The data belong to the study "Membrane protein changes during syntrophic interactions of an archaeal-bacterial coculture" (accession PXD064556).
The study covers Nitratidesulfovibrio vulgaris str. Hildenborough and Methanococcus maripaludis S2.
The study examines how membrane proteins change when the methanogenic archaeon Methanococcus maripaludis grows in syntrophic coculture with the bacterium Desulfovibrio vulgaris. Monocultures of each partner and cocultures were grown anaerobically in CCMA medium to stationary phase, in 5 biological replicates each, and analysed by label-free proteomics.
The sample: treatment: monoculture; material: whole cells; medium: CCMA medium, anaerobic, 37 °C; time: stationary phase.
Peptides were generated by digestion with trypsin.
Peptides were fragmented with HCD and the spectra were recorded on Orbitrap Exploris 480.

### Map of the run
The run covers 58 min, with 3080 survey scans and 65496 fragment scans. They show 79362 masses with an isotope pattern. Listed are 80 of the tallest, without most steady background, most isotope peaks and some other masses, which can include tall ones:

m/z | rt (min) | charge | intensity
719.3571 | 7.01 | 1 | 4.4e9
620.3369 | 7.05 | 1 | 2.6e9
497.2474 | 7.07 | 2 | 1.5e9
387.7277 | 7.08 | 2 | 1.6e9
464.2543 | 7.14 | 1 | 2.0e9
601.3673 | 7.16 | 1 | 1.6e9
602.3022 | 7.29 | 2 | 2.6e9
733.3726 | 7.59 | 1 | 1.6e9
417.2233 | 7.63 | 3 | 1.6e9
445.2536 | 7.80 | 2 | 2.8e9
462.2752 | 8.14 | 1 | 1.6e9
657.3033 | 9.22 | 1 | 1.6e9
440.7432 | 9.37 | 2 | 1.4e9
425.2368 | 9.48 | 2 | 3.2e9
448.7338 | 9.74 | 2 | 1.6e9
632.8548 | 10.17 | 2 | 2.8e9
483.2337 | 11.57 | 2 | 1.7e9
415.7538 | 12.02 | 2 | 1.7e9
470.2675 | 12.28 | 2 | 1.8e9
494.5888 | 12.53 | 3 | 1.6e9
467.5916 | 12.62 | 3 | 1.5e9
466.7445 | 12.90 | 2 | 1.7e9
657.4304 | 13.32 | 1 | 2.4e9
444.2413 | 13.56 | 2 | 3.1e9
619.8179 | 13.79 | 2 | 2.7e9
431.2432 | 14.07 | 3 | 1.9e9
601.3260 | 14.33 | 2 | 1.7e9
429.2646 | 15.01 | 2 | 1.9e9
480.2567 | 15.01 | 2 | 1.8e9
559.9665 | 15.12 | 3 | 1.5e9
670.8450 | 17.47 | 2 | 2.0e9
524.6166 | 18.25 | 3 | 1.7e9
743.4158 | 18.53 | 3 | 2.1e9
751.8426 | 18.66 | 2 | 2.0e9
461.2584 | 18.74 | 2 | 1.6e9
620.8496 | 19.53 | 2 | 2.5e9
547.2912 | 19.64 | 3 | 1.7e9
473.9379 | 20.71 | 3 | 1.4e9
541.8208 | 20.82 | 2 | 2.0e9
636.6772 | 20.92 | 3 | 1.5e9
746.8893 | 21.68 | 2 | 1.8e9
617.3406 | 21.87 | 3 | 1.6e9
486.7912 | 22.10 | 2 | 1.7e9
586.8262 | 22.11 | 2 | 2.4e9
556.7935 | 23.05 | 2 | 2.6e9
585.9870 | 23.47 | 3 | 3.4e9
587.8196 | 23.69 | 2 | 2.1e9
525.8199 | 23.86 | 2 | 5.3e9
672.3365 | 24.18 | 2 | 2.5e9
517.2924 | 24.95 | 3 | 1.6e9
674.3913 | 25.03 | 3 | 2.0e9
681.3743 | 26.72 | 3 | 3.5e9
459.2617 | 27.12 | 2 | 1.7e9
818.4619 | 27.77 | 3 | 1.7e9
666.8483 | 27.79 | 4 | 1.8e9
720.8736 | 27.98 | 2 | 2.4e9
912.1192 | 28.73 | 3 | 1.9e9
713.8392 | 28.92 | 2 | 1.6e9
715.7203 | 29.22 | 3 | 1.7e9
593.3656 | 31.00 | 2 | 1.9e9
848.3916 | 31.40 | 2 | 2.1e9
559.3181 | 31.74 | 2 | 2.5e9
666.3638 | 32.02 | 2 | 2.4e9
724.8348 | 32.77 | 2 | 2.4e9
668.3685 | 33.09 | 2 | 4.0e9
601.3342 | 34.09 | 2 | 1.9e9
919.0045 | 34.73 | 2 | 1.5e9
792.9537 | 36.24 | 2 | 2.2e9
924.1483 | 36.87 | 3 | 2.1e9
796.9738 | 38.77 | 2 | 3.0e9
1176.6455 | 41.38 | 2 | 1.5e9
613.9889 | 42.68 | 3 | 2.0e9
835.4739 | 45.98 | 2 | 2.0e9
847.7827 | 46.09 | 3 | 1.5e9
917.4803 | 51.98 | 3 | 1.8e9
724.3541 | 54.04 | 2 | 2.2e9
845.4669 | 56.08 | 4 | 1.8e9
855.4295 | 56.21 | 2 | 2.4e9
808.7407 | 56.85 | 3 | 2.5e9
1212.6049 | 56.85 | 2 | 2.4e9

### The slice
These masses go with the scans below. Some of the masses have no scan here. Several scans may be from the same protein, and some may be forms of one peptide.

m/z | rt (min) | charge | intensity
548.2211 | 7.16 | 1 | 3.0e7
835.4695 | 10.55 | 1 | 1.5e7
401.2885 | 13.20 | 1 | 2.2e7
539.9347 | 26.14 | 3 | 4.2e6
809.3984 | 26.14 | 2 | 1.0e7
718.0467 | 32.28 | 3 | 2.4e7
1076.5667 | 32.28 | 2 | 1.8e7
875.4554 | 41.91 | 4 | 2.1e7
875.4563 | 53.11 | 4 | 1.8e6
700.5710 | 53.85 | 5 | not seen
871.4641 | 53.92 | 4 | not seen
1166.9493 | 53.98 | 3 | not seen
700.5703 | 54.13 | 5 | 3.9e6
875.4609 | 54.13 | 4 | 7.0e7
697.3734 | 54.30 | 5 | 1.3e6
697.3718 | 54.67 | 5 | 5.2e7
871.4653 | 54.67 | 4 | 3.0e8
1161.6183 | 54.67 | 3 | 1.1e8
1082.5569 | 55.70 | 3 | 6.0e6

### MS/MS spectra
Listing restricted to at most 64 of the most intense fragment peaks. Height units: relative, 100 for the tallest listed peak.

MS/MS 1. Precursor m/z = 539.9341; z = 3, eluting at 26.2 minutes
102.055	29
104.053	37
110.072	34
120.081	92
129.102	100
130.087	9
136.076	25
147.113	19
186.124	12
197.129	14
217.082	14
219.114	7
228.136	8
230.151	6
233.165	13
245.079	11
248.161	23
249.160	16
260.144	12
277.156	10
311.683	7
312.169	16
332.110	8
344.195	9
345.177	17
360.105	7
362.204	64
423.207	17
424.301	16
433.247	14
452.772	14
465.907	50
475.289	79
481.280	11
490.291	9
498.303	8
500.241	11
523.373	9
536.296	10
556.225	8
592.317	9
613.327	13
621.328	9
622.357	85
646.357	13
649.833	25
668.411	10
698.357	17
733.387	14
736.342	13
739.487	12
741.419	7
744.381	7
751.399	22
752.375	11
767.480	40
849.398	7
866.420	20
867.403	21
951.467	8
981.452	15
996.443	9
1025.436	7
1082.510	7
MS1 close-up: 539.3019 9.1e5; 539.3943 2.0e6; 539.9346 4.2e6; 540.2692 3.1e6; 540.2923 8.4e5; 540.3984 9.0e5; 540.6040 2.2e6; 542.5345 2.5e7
What each peak is: 102.055 -> immonium E | 104.053 -> immonium M | 120.081 -> immonium F | 129.102 -> y1-H2O | 130.087 -> y1-NH3 | 136.076 -> immonium Y | 147.113 -> y1 | 217.082 -> internal TD | 228.136 -> internal IN | 230.151 -> y2-H2O | 245.079 -> internal DE | 248.161 -> y2 | 249.160 -> internal YL-CO | 260.144 -> b2 | 277.156 -> internal YL | 311.683 -> y5^2 | 332.110 -> internal TDD | 344.195 -> y3-H2O | 345.177 -> y3-NH3 | 360.105 -> internal DDE | 362.204 -> y3 | 423.207 -> b3 | 475.289 -> y4 | 536.296 -> b4 | 622.357 -> y5 | 733.387 -> y6-H2O | 736.342 -> b12^2 | 751.399 -> y6 | 752.375 -> b6 | 866.420 -> y7 | 867.403 -> b7 | 981.452 -> y8 | 996.443 -> b8 | 1082.510 -> y9
Peptide matches:
- MKYLTDDEFINTK: 99%
Protein: A-type ATP synthase subunit A (atpA, Q6LYE7)

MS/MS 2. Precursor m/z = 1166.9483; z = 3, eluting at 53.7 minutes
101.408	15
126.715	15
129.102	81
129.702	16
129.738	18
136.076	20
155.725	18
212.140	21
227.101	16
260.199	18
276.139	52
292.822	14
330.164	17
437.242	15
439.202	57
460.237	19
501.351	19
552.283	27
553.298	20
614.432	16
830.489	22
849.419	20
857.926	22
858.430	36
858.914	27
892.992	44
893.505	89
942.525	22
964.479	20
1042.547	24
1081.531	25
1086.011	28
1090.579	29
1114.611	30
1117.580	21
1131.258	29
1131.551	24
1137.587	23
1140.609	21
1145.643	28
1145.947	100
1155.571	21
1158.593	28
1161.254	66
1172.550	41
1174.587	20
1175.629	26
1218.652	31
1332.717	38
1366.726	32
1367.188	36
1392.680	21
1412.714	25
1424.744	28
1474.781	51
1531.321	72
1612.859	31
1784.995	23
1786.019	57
What each peak is: 129.102 -> y1-H2O | 136.076 -> immonium Y | 212.140 -> b2-CH4SO | 260.199 -> y2 | 276.139 -> b2 | 330.164 -> internal LTD | 439.202 -> b3 | 552.283 -> b4 | 614.432 -> y6 | 830.489 -> y8 | 849.419 -> b14-NH3^2 | 857.926 -> b14^2 | 858.430 -> b14^2+i | 892.992 -> y16^2 | 942.525 -> y17^2 | 1090.579 -> y10 | 1161.254 -> parent-NH3^3 | 1218.652 -> y11 | 1332.717 -> y12 | 1784.995 -> y16
Peptide matches:
- M(ox)KYLTDDEFINTKVPEIINKMESELGALIK: 90%
Protein: A-type ATP synthase subunit A (atpA, Q6LYE7)

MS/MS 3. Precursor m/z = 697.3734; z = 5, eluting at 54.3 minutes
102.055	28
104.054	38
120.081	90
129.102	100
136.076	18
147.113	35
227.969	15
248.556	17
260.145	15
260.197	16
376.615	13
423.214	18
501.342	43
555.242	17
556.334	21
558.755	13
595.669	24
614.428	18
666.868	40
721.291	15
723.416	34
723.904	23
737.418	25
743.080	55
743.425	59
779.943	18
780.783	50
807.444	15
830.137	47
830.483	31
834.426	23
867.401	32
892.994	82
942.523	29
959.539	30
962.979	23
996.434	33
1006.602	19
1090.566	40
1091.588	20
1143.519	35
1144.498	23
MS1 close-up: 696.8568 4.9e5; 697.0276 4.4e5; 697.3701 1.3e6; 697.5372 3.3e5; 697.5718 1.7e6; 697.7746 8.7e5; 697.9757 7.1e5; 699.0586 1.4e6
Relative to scan 2, this peptide measures about 15.99 Da lighter. Shared peaks include that scan's y2, y6, y8, y10, y16^2 and y17^2. Shifted by that mass: scan 2's b2 to 260.145, b3 to 423.214.
What each peak is: 102.055 -> immonium E | 104.054 -> immonium M | 120.081 -> immonium F | 129.102 -> y1-H2O | 136.076 -> immonium Y | 147.113 -> y1 | 260.145 -> b2 | 260.197 -> y2 | 423.214 -> b3 | 501.342 -> y5 | 595.669 -> y16^3 | 614.428 -> y6 | 666.868 -> y12^2 | 723.416 -> y13^2 | 743.080 -> y20^3 | 779.943 -> y14^2 | 780.783 -> y21^3 | 830.483 -> y8 | 867.401 -> b7 | 892.994 -> y16^2 | 942.523 -> y17^2 | 959.539 -> y9 | 962.979 -> b16^2 | 996.434 -> b8 | 1090.566 -> y10 | 1143.519 -> b9
Peptide matches:
- MKYLTDDEFINTKVPEIINKMESELGALIK: 99%
Protein: A-type ATP synthase subunit A (atpA, Q6LYE7)

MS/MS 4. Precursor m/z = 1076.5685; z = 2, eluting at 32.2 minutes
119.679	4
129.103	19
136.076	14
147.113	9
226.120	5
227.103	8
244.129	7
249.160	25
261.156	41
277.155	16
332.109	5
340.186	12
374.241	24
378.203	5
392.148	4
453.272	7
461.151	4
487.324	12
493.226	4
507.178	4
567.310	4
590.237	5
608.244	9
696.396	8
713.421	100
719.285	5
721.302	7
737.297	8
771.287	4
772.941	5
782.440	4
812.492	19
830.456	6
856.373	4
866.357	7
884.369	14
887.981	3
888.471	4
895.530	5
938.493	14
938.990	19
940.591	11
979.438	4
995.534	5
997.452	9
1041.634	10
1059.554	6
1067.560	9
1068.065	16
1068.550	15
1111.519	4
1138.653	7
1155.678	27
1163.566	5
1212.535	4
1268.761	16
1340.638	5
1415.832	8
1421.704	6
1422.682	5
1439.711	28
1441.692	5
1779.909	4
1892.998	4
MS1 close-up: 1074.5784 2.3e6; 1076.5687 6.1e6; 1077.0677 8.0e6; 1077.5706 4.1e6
What each peak is: 129.103 -> y1-H2O | 136.076 -> immonium Y | 147.113 -> y1 | 227.103 -> internal PE | 244.129 -> y2-NH3 | 249.160 -> a2 | 261.156 -> y2 | 277.155 -> b2 | 332.109 -> internal TDD | 340.186 -> internal PEI | 374.241 -> y3 | 378.203 -> b3 | 392.148 -> internal DEF | 453.272 -> internal PEII | 461.151 -> internal TDDE | 487.324 -> y4 | 493.226 -> b4 | 696.396 -> y6-NH3 | 713.421 -> y6 | 719.285 -> b6-H2O | 737.297 -> b6 | 772.941 -> y13^2 | 812.492 -> y7 | 830.456 -> y14^2 | 856.373 -> a7 | 866.357 -> b7-H2O | 884.369 -> b7 | 938.493 -> y16^2 | 938.990 -> y16^2+i | 940.591 -> y8 | 979.438 -> b8-H2O | 997.452 -> b8 | 1041.634 -> y9 | 1067.560 -> parent-H2O^2 | 1068.065 -> parent-NH3^2 | 1138.653 -> y10-NH3 | 1155.678 -> y10 | 1212.535 -> b10 | 1268.761 -> y11 | 1340.638 -> b11 | 1415.832 -> y12 | 1421.704 -> b12-H2O | 1422.682 -> b12-NH3 | 1439.711 -> b12
Peptide matches:
- YLTDDEFINTKVPEIINK: 99%
Protein: A-type ATP synthase subunit A (atpA, Q6LYE7)

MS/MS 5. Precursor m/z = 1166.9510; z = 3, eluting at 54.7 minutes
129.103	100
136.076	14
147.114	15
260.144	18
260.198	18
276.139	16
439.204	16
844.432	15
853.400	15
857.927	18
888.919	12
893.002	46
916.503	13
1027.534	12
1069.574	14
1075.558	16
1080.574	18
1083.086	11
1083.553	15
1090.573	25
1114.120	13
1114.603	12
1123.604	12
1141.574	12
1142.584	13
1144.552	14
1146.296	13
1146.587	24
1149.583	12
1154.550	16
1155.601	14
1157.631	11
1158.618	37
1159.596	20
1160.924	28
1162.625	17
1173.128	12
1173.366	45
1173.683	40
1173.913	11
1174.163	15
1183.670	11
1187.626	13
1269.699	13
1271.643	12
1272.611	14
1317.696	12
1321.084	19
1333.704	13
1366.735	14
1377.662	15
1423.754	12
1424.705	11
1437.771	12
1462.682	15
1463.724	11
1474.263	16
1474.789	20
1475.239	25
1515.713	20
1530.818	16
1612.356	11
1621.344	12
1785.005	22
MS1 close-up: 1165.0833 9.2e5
Same precursor as scan 2. Recurring here: that scan's b2, b3, b14^2, y2, y16 and y16^2.
What each peak is: 129.103 -> y1-H2O | 136.076 -> immonium Y | 147.114 -> y1 | 260.198 -> y2 | 276.139 -> b2 | 439.204 -> b3 | 857.927 -> b14^2 | 893.002 -> y16^2 | 1114.120 -> y20^2 | 1423.754 -> y25^2 | 1530.818 -> y27^2 | 1612.356 -> y28^2 | 1785.005 -> y16
Peptide matches:
- M(ox)KYLTDDEFINTKVPEIINKMESELGALIK: 90%
Protein: A-type ATP synthase subunit A (atpA, Q6LYE7)

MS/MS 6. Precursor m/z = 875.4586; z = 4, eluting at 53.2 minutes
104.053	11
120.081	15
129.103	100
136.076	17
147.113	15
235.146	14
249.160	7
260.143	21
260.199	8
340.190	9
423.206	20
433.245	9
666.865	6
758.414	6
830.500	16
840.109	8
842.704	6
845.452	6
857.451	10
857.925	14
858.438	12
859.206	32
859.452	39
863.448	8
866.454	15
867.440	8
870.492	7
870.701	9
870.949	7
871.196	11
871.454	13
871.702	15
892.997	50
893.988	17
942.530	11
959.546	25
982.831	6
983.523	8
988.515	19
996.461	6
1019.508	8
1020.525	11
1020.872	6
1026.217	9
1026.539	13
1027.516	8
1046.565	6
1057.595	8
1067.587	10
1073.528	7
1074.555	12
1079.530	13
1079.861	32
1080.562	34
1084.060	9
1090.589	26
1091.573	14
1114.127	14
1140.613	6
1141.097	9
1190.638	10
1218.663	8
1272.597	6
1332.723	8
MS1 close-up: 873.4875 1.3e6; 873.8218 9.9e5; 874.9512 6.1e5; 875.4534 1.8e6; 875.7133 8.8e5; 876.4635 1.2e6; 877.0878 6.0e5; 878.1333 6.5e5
Same neutral mass as scan 2, in a different charge state and at about the same time. Recurring here: that scan's b14^2, y2, y8, y10, y11, y12, y16^2 and y17^2.
What each peak is: 104.053 -> immonium M | 120.081 -> immonium F | 129.103 -> y1-H2O | 136.076 -> immonium Y | 147.113 -> y1 | 260.199 -> y2 | 340.190 -> internal PEI | 666.865 -> y12^2 | 830.500 -> y8 | 857.925 -> b14^2 | 870.949 -> parent-H2O^4 | 871.196 -> parent-NH3^4 | 871.454 -> parent-NH3^4+i | 871.702 -> parent-NH3^4+2i | 892.997 -> y16^2 | 942.530 -> y17^2 | 959.546 -> y9 | 1020.872 -> y27^3 | 1027.516 -> b17^2 | 1080.562 -> b28^3 | 1084.060 -> b18^2 | 1090.589 -> y10 | 1114.127 -> y20^2 | 1141.097 -> b19^2 | 1218.663 -> y11 | 1272.597 -> b10 | 1332.723 -> y12
Peptide matches:
- M(ox)KYLTDDEFINTKVPEIINKMESELGALIK: 90%
Protein: A-type ATP synthase subunit A (atpA, Q6LYE7)

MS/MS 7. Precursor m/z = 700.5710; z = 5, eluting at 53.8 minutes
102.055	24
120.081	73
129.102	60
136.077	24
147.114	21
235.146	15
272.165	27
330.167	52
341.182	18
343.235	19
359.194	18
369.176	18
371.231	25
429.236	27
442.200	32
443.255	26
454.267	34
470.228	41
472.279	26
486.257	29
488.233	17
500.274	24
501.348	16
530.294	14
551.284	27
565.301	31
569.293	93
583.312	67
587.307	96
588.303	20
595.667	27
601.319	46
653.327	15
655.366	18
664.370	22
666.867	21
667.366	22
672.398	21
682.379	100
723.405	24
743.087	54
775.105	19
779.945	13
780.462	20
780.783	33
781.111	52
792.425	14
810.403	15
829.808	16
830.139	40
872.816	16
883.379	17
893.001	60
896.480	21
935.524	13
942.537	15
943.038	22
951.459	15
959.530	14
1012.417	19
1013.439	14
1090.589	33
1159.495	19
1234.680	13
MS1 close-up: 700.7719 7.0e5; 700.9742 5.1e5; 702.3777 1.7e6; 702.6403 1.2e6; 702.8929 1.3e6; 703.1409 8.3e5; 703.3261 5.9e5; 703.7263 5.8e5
The same neutral mass as scan 2, at another charge and at about the same time. Shared peaks include that scan's y10, y16^2 and y17^2.
What each peak is: 102.055 -> immonium E | 120.081 -> immonium F | 129.102 -> y1-H2O | 136.077 -> immonium Y | 147.114 -> y1 | 330.167 -> internal LTD | 442.200 -> b7^2 | 454.267 -> internal KVPE | 501.348 -> y5 | 595.667 -> y16^3 | 601.319 -> y11-NH3^2 | 653.327 -> b5 | 666.867 -> y12^2 | 667.366 -> y12^2+i | 723.405 -> y13^2 | 743.087 -> y20^3 | 779.945 -> y14^2 | 780.783 -> y21^3 | 781.111 -> y21^3+i | 829.808 -> y22^3 | 830.139 -> y22^3+i | 872.816 -> y23^3 | 883.379 -> b7 | 893.001 -> y16^2 | 942.537 -> y17^2 | 943.038 -> y17^2+i | 959.530 -> y9 | 1012.417 -> b8 | 1090.589 -> y10 | 1159.495 -> b9
Peptide matches:
- M(ox)KYLTDDEFINTKVPEIINKMESELGALIK: 90%
Protein: A-type ATP synthase subunit A (atpA, Q6LYE7)

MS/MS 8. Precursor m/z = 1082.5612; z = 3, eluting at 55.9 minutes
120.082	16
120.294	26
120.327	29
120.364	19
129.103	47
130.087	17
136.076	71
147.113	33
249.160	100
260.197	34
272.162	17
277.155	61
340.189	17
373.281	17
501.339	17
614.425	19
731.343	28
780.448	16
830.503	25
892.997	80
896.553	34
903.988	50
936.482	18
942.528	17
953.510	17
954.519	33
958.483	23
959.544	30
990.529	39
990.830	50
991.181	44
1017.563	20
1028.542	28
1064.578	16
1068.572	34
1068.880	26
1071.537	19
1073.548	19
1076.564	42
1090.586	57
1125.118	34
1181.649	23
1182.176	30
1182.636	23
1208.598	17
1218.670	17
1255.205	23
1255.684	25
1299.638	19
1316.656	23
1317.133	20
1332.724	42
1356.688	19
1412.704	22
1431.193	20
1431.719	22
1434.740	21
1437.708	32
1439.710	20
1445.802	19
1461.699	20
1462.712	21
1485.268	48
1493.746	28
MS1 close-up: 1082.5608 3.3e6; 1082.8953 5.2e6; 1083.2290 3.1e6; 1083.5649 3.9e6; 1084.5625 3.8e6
What each peak is: no ion series assigned
Peptide matches: no peptide assigned

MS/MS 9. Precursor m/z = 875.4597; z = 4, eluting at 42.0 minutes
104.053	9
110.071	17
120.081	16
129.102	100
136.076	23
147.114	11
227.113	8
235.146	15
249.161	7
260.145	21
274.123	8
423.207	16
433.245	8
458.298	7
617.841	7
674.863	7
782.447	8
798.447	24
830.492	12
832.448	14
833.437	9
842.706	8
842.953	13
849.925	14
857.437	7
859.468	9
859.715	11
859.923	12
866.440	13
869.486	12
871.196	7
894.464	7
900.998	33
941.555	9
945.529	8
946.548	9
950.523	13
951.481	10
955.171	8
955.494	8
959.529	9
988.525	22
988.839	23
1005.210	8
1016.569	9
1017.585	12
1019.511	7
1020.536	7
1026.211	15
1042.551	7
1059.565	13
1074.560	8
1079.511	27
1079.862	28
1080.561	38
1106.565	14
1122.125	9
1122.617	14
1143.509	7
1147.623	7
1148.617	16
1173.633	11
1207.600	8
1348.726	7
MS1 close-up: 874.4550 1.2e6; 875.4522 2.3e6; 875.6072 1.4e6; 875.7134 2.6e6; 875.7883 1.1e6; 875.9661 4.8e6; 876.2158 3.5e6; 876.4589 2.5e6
Same precursor as scan 6, but 11 min earlier. A modification may sit on another residue here, which would move the fragments between the two sites. The peaks in common include that scan's b28^3, y1, y8 and y9.
What each peak is: 104.053 -> immonium M | 120.081 -> immonium F | 129.102 -> y1-H2O | 136.076 -> immonium Y | 147.114 -> y1 | 260.145 -> b2 | 423.207 -> b3 | 617.841 -> y11^2 | 674.863 -> y12^2 | 830.492 -> y8 | 842.706 -> y29^4 | 842.953 -> y29^4+i | 849.925 -> b14^2 | 871.196 -> parent-NH3^4 | 900.998 -> y16^2 | 950.523 -> y17^2 | 959.529 -> y9 | 988.525 -> y26^3 | 1019.511 -> b17^2 | 1026.211 -> y27^3 | 1080.561 -> b28^3 | 1106.565 -> y10 | 1122.125 -> y20^2 | 1143.509 -> b9 | 1348.726 -> y12
Peptide matches:
- MKYLTDDEFINTKVPEIINKM(ox)ESELGALIK: 99%
Protein: A-type ATP synthase subunit A (atpA, Q6LYE7)

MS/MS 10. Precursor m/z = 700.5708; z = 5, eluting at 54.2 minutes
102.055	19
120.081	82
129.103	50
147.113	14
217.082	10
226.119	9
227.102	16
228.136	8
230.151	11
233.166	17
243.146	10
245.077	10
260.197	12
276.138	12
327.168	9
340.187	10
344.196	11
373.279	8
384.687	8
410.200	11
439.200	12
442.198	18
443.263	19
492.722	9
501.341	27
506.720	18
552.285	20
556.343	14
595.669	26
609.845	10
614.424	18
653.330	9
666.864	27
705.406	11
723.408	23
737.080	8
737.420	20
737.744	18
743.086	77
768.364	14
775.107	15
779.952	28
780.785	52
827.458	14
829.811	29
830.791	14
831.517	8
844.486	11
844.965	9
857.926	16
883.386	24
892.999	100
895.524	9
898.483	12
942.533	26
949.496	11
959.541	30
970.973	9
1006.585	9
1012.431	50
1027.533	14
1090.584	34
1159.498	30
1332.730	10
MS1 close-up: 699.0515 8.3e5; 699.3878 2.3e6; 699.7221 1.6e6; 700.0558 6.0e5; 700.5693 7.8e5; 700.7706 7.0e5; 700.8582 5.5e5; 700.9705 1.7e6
Same precursor as scan 7 and at about the same time. Recurring here: scan 7's y13^2, y14^2, y16^2, y16^3, y17^2, y20^3, y21^3 and y22^3.
What each peak is: 102.055 -> immonium E | 120.081 -> immonium F | 129.103 -> y1-H2O | 147.113 -> y1 | 217.082 -> internal TD | 227.102 -> internal PE | 228.136 -> internal IN | 230.151 -> internal TK | 243.146 -> internal NK | 245.077 -> internal DE | 260.197 -> y2 | 276.138 -> b2 | 327.168 -> b5^2 | 340.187 -> internal PEI | 344.196 -> internal NTK | 373.279 -> y3 | 384.687 -> b6^2 | 439.200 -> b3 | 442.198 -> b7^2 | 443.263 -> internal NTKV | 501.341 -> y5 | 506.720 -> b8^2 | 552.285 -> b4 | 595.669 -> y16^3 | 609.845 -> y11^2 | 614.424 -> y6 | 653.330 -> b5 | 666.864 -> y12^2 | 723.408 -> y13^2 | 743.086 -> y20^3 | 768.364 -> b6 | 779.952 -> y14^2 | 780.785 -> y21^3 | 829.811 -> y22^3 | 857.926 -> b14^2 | 883.386 -> b7 | 892.999 -> y16^2 | 942.533 -> y17^2 | 949.496 -> y25^3 | 959.541 -> y9 | 970.973 -> b16^2 | 1006.585 -> y18^2 | 1012.431 -> b8 | 1090.584 -> y10 | 1159.498 -> b9 | 1332.730 -> y12
Peptide matches:
- M(ox)KYLTDDEFINTKVPEIINKMESELGALIK: 99%
Protein: A-type ATP synthase subunit A (atpA, Q6LYE7)

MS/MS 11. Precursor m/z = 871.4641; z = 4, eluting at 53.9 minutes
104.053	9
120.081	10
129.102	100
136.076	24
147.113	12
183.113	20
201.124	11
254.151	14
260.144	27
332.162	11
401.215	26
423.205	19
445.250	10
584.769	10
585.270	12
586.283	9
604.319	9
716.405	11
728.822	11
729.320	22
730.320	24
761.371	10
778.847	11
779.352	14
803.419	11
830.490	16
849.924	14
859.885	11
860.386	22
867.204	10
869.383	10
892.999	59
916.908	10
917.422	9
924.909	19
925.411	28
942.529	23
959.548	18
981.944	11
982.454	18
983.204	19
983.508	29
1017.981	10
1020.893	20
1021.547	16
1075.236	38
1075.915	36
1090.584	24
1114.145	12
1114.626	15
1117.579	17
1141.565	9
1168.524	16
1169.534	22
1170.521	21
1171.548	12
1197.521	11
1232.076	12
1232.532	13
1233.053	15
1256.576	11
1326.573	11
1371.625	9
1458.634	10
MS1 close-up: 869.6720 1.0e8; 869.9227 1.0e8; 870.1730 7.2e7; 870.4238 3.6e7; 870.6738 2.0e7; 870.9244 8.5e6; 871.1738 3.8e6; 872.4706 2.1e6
The same neutral mass as scan 3, at another charge and at about the same time. The peaks in common include scan 3's b2, b3, y1, y8, y9, y10, y16^2 and y17^2.
What each peak is: 104.053 -> immonium M | 120.081 -> immonium F | 129.102 -> y1-H2O | 136.076 -> immonium Y | 147.113 -> y1 | 260.144 -> b2 | 423.205 -> b3 | 830.490 -> y8 | 849.924 -> b14^2 | 867.204 -> parent-NH3^4 | 892.999 -> y16^2 | 942.529 -> y17^2 | 959.548 -> y9 | 1020.893 -> y27^3 | 1075.236 -> y28^3 | 1090.584 -> y10 | 1256.576 -> b10
Peptide matches:
- MKYLTDDEFINTKVPEIINKMESELGALIK: 90%
Protein: A-type ATP synthase subunit A (atpA, Q6LYE7)

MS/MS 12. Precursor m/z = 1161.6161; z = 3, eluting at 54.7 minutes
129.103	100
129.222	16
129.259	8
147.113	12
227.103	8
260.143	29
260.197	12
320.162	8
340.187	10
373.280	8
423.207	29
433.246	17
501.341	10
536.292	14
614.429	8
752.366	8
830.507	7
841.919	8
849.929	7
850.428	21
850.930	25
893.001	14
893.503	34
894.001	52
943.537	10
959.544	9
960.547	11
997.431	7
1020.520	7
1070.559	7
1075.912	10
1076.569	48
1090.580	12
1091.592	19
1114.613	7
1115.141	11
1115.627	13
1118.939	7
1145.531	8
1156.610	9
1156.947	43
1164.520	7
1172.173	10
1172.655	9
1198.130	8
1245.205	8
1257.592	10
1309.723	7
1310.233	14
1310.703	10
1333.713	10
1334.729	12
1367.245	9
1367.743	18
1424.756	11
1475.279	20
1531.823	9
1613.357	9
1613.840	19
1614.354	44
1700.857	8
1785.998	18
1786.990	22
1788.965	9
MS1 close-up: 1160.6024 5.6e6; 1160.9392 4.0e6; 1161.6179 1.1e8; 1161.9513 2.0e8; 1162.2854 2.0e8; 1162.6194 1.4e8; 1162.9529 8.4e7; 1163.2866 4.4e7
The same neutral mass as scan 11, at another charge. Recurring here: scan 11's b2, b3, b14^2, y1, y8, y9, y10 and y16^2.
What each peak is: 129.103 -> y1-H2O | 147.113 -> y1 | 260.143 -> b2 | 260.197 -> y2 | 373.280 -> y3 | 423.207 -> b3 | 501.341 -> y5 | 536.292 -> b4 | 614.429 -> y6 | 752.366 -> b6 | 830.507 -> y8 | 849.929 -> b14^2 | 893.001 -> y16^2 | 959.544 -> y9 | 960.547 -> y9+i | 1090.580 -> y10
Peptide matches:
- MKYLTDDEFINTKVPEIINKMESELGALIK: 90%
Protein: A-type ATP synthase subunit A (atpA, Q6LYE7)

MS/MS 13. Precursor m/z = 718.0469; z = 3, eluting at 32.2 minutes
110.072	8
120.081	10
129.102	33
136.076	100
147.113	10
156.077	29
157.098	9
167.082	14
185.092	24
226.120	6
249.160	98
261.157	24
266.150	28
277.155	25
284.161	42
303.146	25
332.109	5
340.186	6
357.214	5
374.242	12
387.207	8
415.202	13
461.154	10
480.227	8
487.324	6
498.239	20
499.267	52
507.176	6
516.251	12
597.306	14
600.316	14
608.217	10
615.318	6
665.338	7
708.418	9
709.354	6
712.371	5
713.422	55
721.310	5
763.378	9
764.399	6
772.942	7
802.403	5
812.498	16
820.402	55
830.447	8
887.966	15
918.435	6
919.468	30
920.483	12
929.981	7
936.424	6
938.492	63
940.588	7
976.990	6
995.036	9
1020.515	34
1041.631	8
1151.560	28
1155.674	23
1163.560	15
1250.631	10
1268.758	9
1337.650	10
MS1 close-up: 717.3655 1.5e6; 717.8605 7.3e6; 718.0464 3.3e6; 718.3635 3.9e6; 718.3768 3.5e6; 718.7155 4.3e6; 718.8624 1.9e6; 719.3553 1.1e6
The same neutral mass as scan 4, at another charge and at about the same time. Recurring here: that scan's y7, y8, y9, y10, y11, y13^2, y14^2 and y16^2.
What each peak is: 120.081 -> immonium F | 129.102 -> y1-H2O | 136.076 -> immonium Y | 147.113 -> y1 | 249.160 -> a2 | 261.157 -> y2 | 277.155 -> b2 | 332.109 -> internal TDD | 340.186 -> internal PEI | 357.214 -> y6^2 | 374.242 -> y3 | 461.154 -> internal TDDE | 487.324 -> y4 | 507.176 -> internal DDEF | 708.418 -> y12^2 | 712.371 -> parent-NH3^3 | 713.422 -> y6 | 772.942 -> y13^2 | 812.498 -> y7 | 830.447 -> y14^2 | 887.966 -> y15^2 | 929.981 -> y16-NH3^2 | 938.492 -> y16^2 | 940.588 -> y8 | 995.036 -> y17^2 | 1041.631 -> y9 | 1155.674 -> y10 | 1268.758 -> y11
Peptide matches:
- YLTDDEFINTKVPEIINK: 99%
Protein: A-type ATP synthase subunit A (atpA, Q6LYE7)

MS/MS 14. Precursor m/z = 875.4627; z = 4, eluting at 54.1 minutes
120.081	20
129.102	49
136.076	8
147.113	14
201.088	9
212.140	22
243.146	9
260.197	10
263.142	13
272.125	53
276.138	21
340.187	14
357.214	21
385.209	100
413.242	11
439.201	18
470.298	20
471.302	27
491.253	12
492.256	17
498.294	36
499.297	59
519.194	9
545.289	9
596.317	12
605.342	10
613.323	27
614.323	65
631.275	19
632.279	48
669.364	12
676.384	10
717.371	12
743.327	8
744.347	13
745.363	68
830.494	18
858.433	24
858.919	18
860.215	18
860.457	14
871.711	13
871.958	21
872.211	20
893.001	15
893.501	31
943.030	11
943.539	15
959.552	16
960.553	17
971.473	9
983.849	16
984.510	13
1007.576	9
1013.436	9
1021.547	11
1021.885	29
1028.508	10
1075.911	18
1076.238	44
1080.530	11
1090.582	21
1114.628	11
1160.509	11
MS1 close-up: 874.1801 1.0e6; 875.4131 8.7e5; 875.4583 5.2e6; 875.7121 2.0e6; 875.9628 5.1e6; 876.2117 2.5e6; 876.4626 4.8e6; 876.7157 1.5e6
The same neutral mass as scan 2, in a different charge state and at about the same time. The peaks in common include that scan's b2, b3, y2, y8, y10 and y16^2.
What each peak is: 120.081 -> immonium F | 129.102 -> y1-H2O | 136.076 -> immonium Y | 147.113 -> y1 | 212.140 -> b2-CH4SO | 260.197 -> y2 | 276.138 -> b2 | 439.201 -> b3 | 744.347 -> b12^2 | 830.494 -> y8 | 893.001 -> y16^2 | 893.501 -> y16^2+i | 959.552 -> y9 | 960.553 -> y9+i | 1080.530 -> b28^3 | 1090.582 -> y10
Peptide matches:
- M(ox)KYLTDDEFINTKVPEIINKMESELGALIK: 90%
Protein: A-type ATP synthase subunit A (atpA, Q6LYE7)

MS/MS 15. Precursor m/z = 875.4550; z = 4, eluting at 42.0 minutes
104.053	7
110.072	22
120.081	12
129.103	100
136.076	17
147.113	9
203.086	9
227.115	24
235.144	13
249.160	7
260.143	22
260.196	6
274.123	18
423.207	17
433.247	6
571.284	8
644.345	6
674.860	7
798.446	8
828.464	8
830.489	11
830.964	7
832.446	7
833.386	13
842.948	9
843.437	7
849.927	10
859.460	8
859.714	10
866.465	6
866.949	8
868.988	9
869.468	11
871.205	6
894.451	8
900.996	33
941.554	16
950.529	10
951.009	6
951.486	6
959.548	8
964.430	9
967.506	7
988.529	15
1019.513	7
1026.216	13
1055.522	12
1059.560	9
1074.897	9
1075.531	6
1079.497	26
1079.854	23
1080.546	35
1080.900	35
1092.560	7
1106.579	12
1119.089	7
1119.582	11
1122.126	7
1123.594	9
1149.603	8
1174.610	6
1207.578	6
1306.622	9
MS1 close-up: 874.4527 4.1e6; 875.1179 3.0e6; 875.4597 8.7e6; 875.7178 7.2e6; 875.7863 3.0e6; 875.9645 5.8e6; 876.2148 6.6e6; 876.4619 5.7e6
The same precursor as scan 6, but 11 min earlier. A modification may sit on another residue here, which would move the fragments between the two sites. Shared peaks include scan 6's b28^3, y1, y2, y8 and y9.
What each peak is: 104.053 -> immonium M | 120.081 -> immonium F | 129.103 -> y1-H2O | 136.076 -> immonium Y | 147.113 -> y1 | 260.143 -> b2 | 260.196 -> y2 | 423.207 -> b3 | 674.860 -> y12^2 | 830.489 -> y8 | 849.927 -> b14^2 | 859.460 -> parent-CH4SO^4 | 859.714 -> parent-CH4SO^4+i | 871.205 -> parent-NH3^4 | 900.996 -> y16^2 | 950.529 -> y17^2 | 959.548 -> y9 | 988.529 -> y26^3 | 1019.513 -> b17^2 | 1026.216 -> y27^3 | 1080.546 -> b28^3 | 1106.579 -> y10 | 1122.126 -> y20^2
Peptide matches:
- MKYLTDDEFINTKVPEIINKM(ox)ESELGALIK: 90%
Protein: A-type ATP synthase subunit A (atpA, Q6LYE7)

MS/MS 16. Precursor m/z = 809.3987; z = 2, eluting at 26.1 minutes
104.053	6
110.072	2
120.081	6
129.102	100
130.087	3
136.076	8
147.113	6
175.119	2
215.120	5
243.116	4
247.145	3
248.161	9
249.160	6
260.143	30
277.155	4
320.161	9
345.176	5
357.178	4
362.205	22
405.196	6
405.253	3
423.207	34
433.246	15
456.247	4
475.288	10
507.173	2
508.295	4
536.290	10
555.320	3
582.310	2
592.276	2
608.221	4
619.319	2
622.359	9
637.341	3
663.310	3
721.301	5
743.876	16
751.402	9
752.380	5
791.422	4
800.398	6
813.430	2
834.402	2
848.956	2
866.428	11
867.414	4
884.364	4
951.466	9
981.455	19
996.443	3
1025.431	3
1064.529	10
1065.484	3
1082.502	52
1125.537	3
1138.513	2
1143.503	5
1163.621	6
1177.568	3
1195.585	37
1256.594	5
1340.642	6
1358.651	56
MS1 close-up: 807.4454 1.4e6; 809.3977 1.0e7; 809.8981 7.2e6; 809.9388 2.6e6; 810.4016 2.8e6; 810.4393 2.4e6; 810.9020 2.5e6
The same neutral mass as scan 1, at another charge and at about the same time. The peaks in common include scan 1's y2, y3, y4, y5, y6, y7, y8 and y9.
What each peak is: 104.053 -> immonium M | 120.081 -> immonium F | 129.102 -> y1-H2O | 130.087 -> y1-NH3 | 136.076 -> immonium Y | 147.113 -> y1 | 243.116 -> b2-NH3 | 248.161 -> y2 | 249.160 -> internal YL-CO | 260.143 -> b2 | 277.155 -> internal YL | 345.176 -> y3-NH3 | 362.205 -> y3 | 405.196 -> b3-H2O | 405.253 -> internal KYL | 423.207 -> b3 | 475.288 -> y4 | 507.173 -> internal DDEF | 508.295 -> a4 | 536.290 -> b4 | 622.359 -> y5 | 637.341 -> b5 | 743.876 -> y12^2 | 751.402 -> y6 | 800.398 -> parent-H2O^2 | 866.428 -> y7 | 981.455 -> y8 | 996.443 -> b8 | 1065.484 -> y9-NH3 | 1082.502 -> y9 | 1143.503 -> b9 | 1177.568 -> y10-H2O | 1195.585 -> y10 | 1256.594 -> b10 | 1340.642 -> y11-H2O | 1358.651 -> y11
Peptide matches:
- MKYLTDDEFINTK: 99%
Protein: A-type ATP synthase subunit A (atpA, Q6LYE7)
Probably co-isolated: GVEAVVIGKFNNTDR/2 at m/z 809.93, with 175.119 -> y1 | 357.178 -> b4 | 456.247 -> b5 | 951.466 -> y8 | 1163.621 -> y10

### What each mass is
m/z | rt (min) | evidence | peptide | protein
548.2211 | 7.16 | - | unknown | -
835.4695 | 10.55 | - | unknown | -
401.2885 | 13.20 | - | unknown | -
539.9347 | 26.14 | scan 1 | MKYLTDDEFINTK | atpA
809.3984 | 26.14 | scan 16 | MKYLTDDEFINTK | atpA
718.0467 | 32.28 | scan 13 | YLTDDEFINTKVPEIINK | atpA
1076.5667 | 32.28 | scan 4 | YLTDDEFINTKVPEIINK | atpA
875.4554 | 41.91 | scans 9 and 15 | MKYLTDDEFINTKVPEIINKM(ox)ESELGALIK | atpA
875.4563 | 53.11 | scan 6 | M(ox)KYLTDDEFINTKVPEIINKMESELGALIK | atpA
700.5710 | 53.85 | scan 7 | M(ox)KYLTDDEFINTKVPEIINKMESELGALIK | atpA
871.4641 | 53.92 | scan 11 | MKYLTDDEFINTKVPEIINKMESELGALIK | atpA
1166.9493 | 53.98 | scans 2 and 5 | M(ox)KYLTDDEFINTKVPEIINKMESELGALIK | atpA
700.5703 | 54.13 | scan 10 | M(ox)KYLTDDEFINTKVPEIINKMESELGALIK | atpA
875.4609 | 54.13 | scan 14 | M(ox)KYLTDDEFINTKVPEIINKMESELGALIK | atpA
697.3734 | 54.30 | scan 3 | MKYLTDDEFINTKVPEIINKMESELGALIK | atpA
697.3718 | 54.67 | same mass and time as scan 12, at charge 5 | MKYLTDDEFINTKVPEIINKMESELGALIK | atpA
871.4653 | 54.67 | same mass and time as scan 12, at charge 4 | MKYLTDDEFINTKVPEIINKMESELGALIK | atpA
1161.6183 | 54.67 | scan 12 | MKYLTDDEFINTKVPEIINKMESELGALIK | atpA
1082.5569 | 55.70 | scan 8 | unknown | -

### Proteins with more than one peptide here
- Scans 1, 2, 3, 4, 5, 6, 7, 9, 10, 11, 12, 13, 14, 15 and 16: 3 peptides of A-type ATP synthase subunit A (atpA, Q6LYE7). These scans cover residues 557-586 of its 586 residues.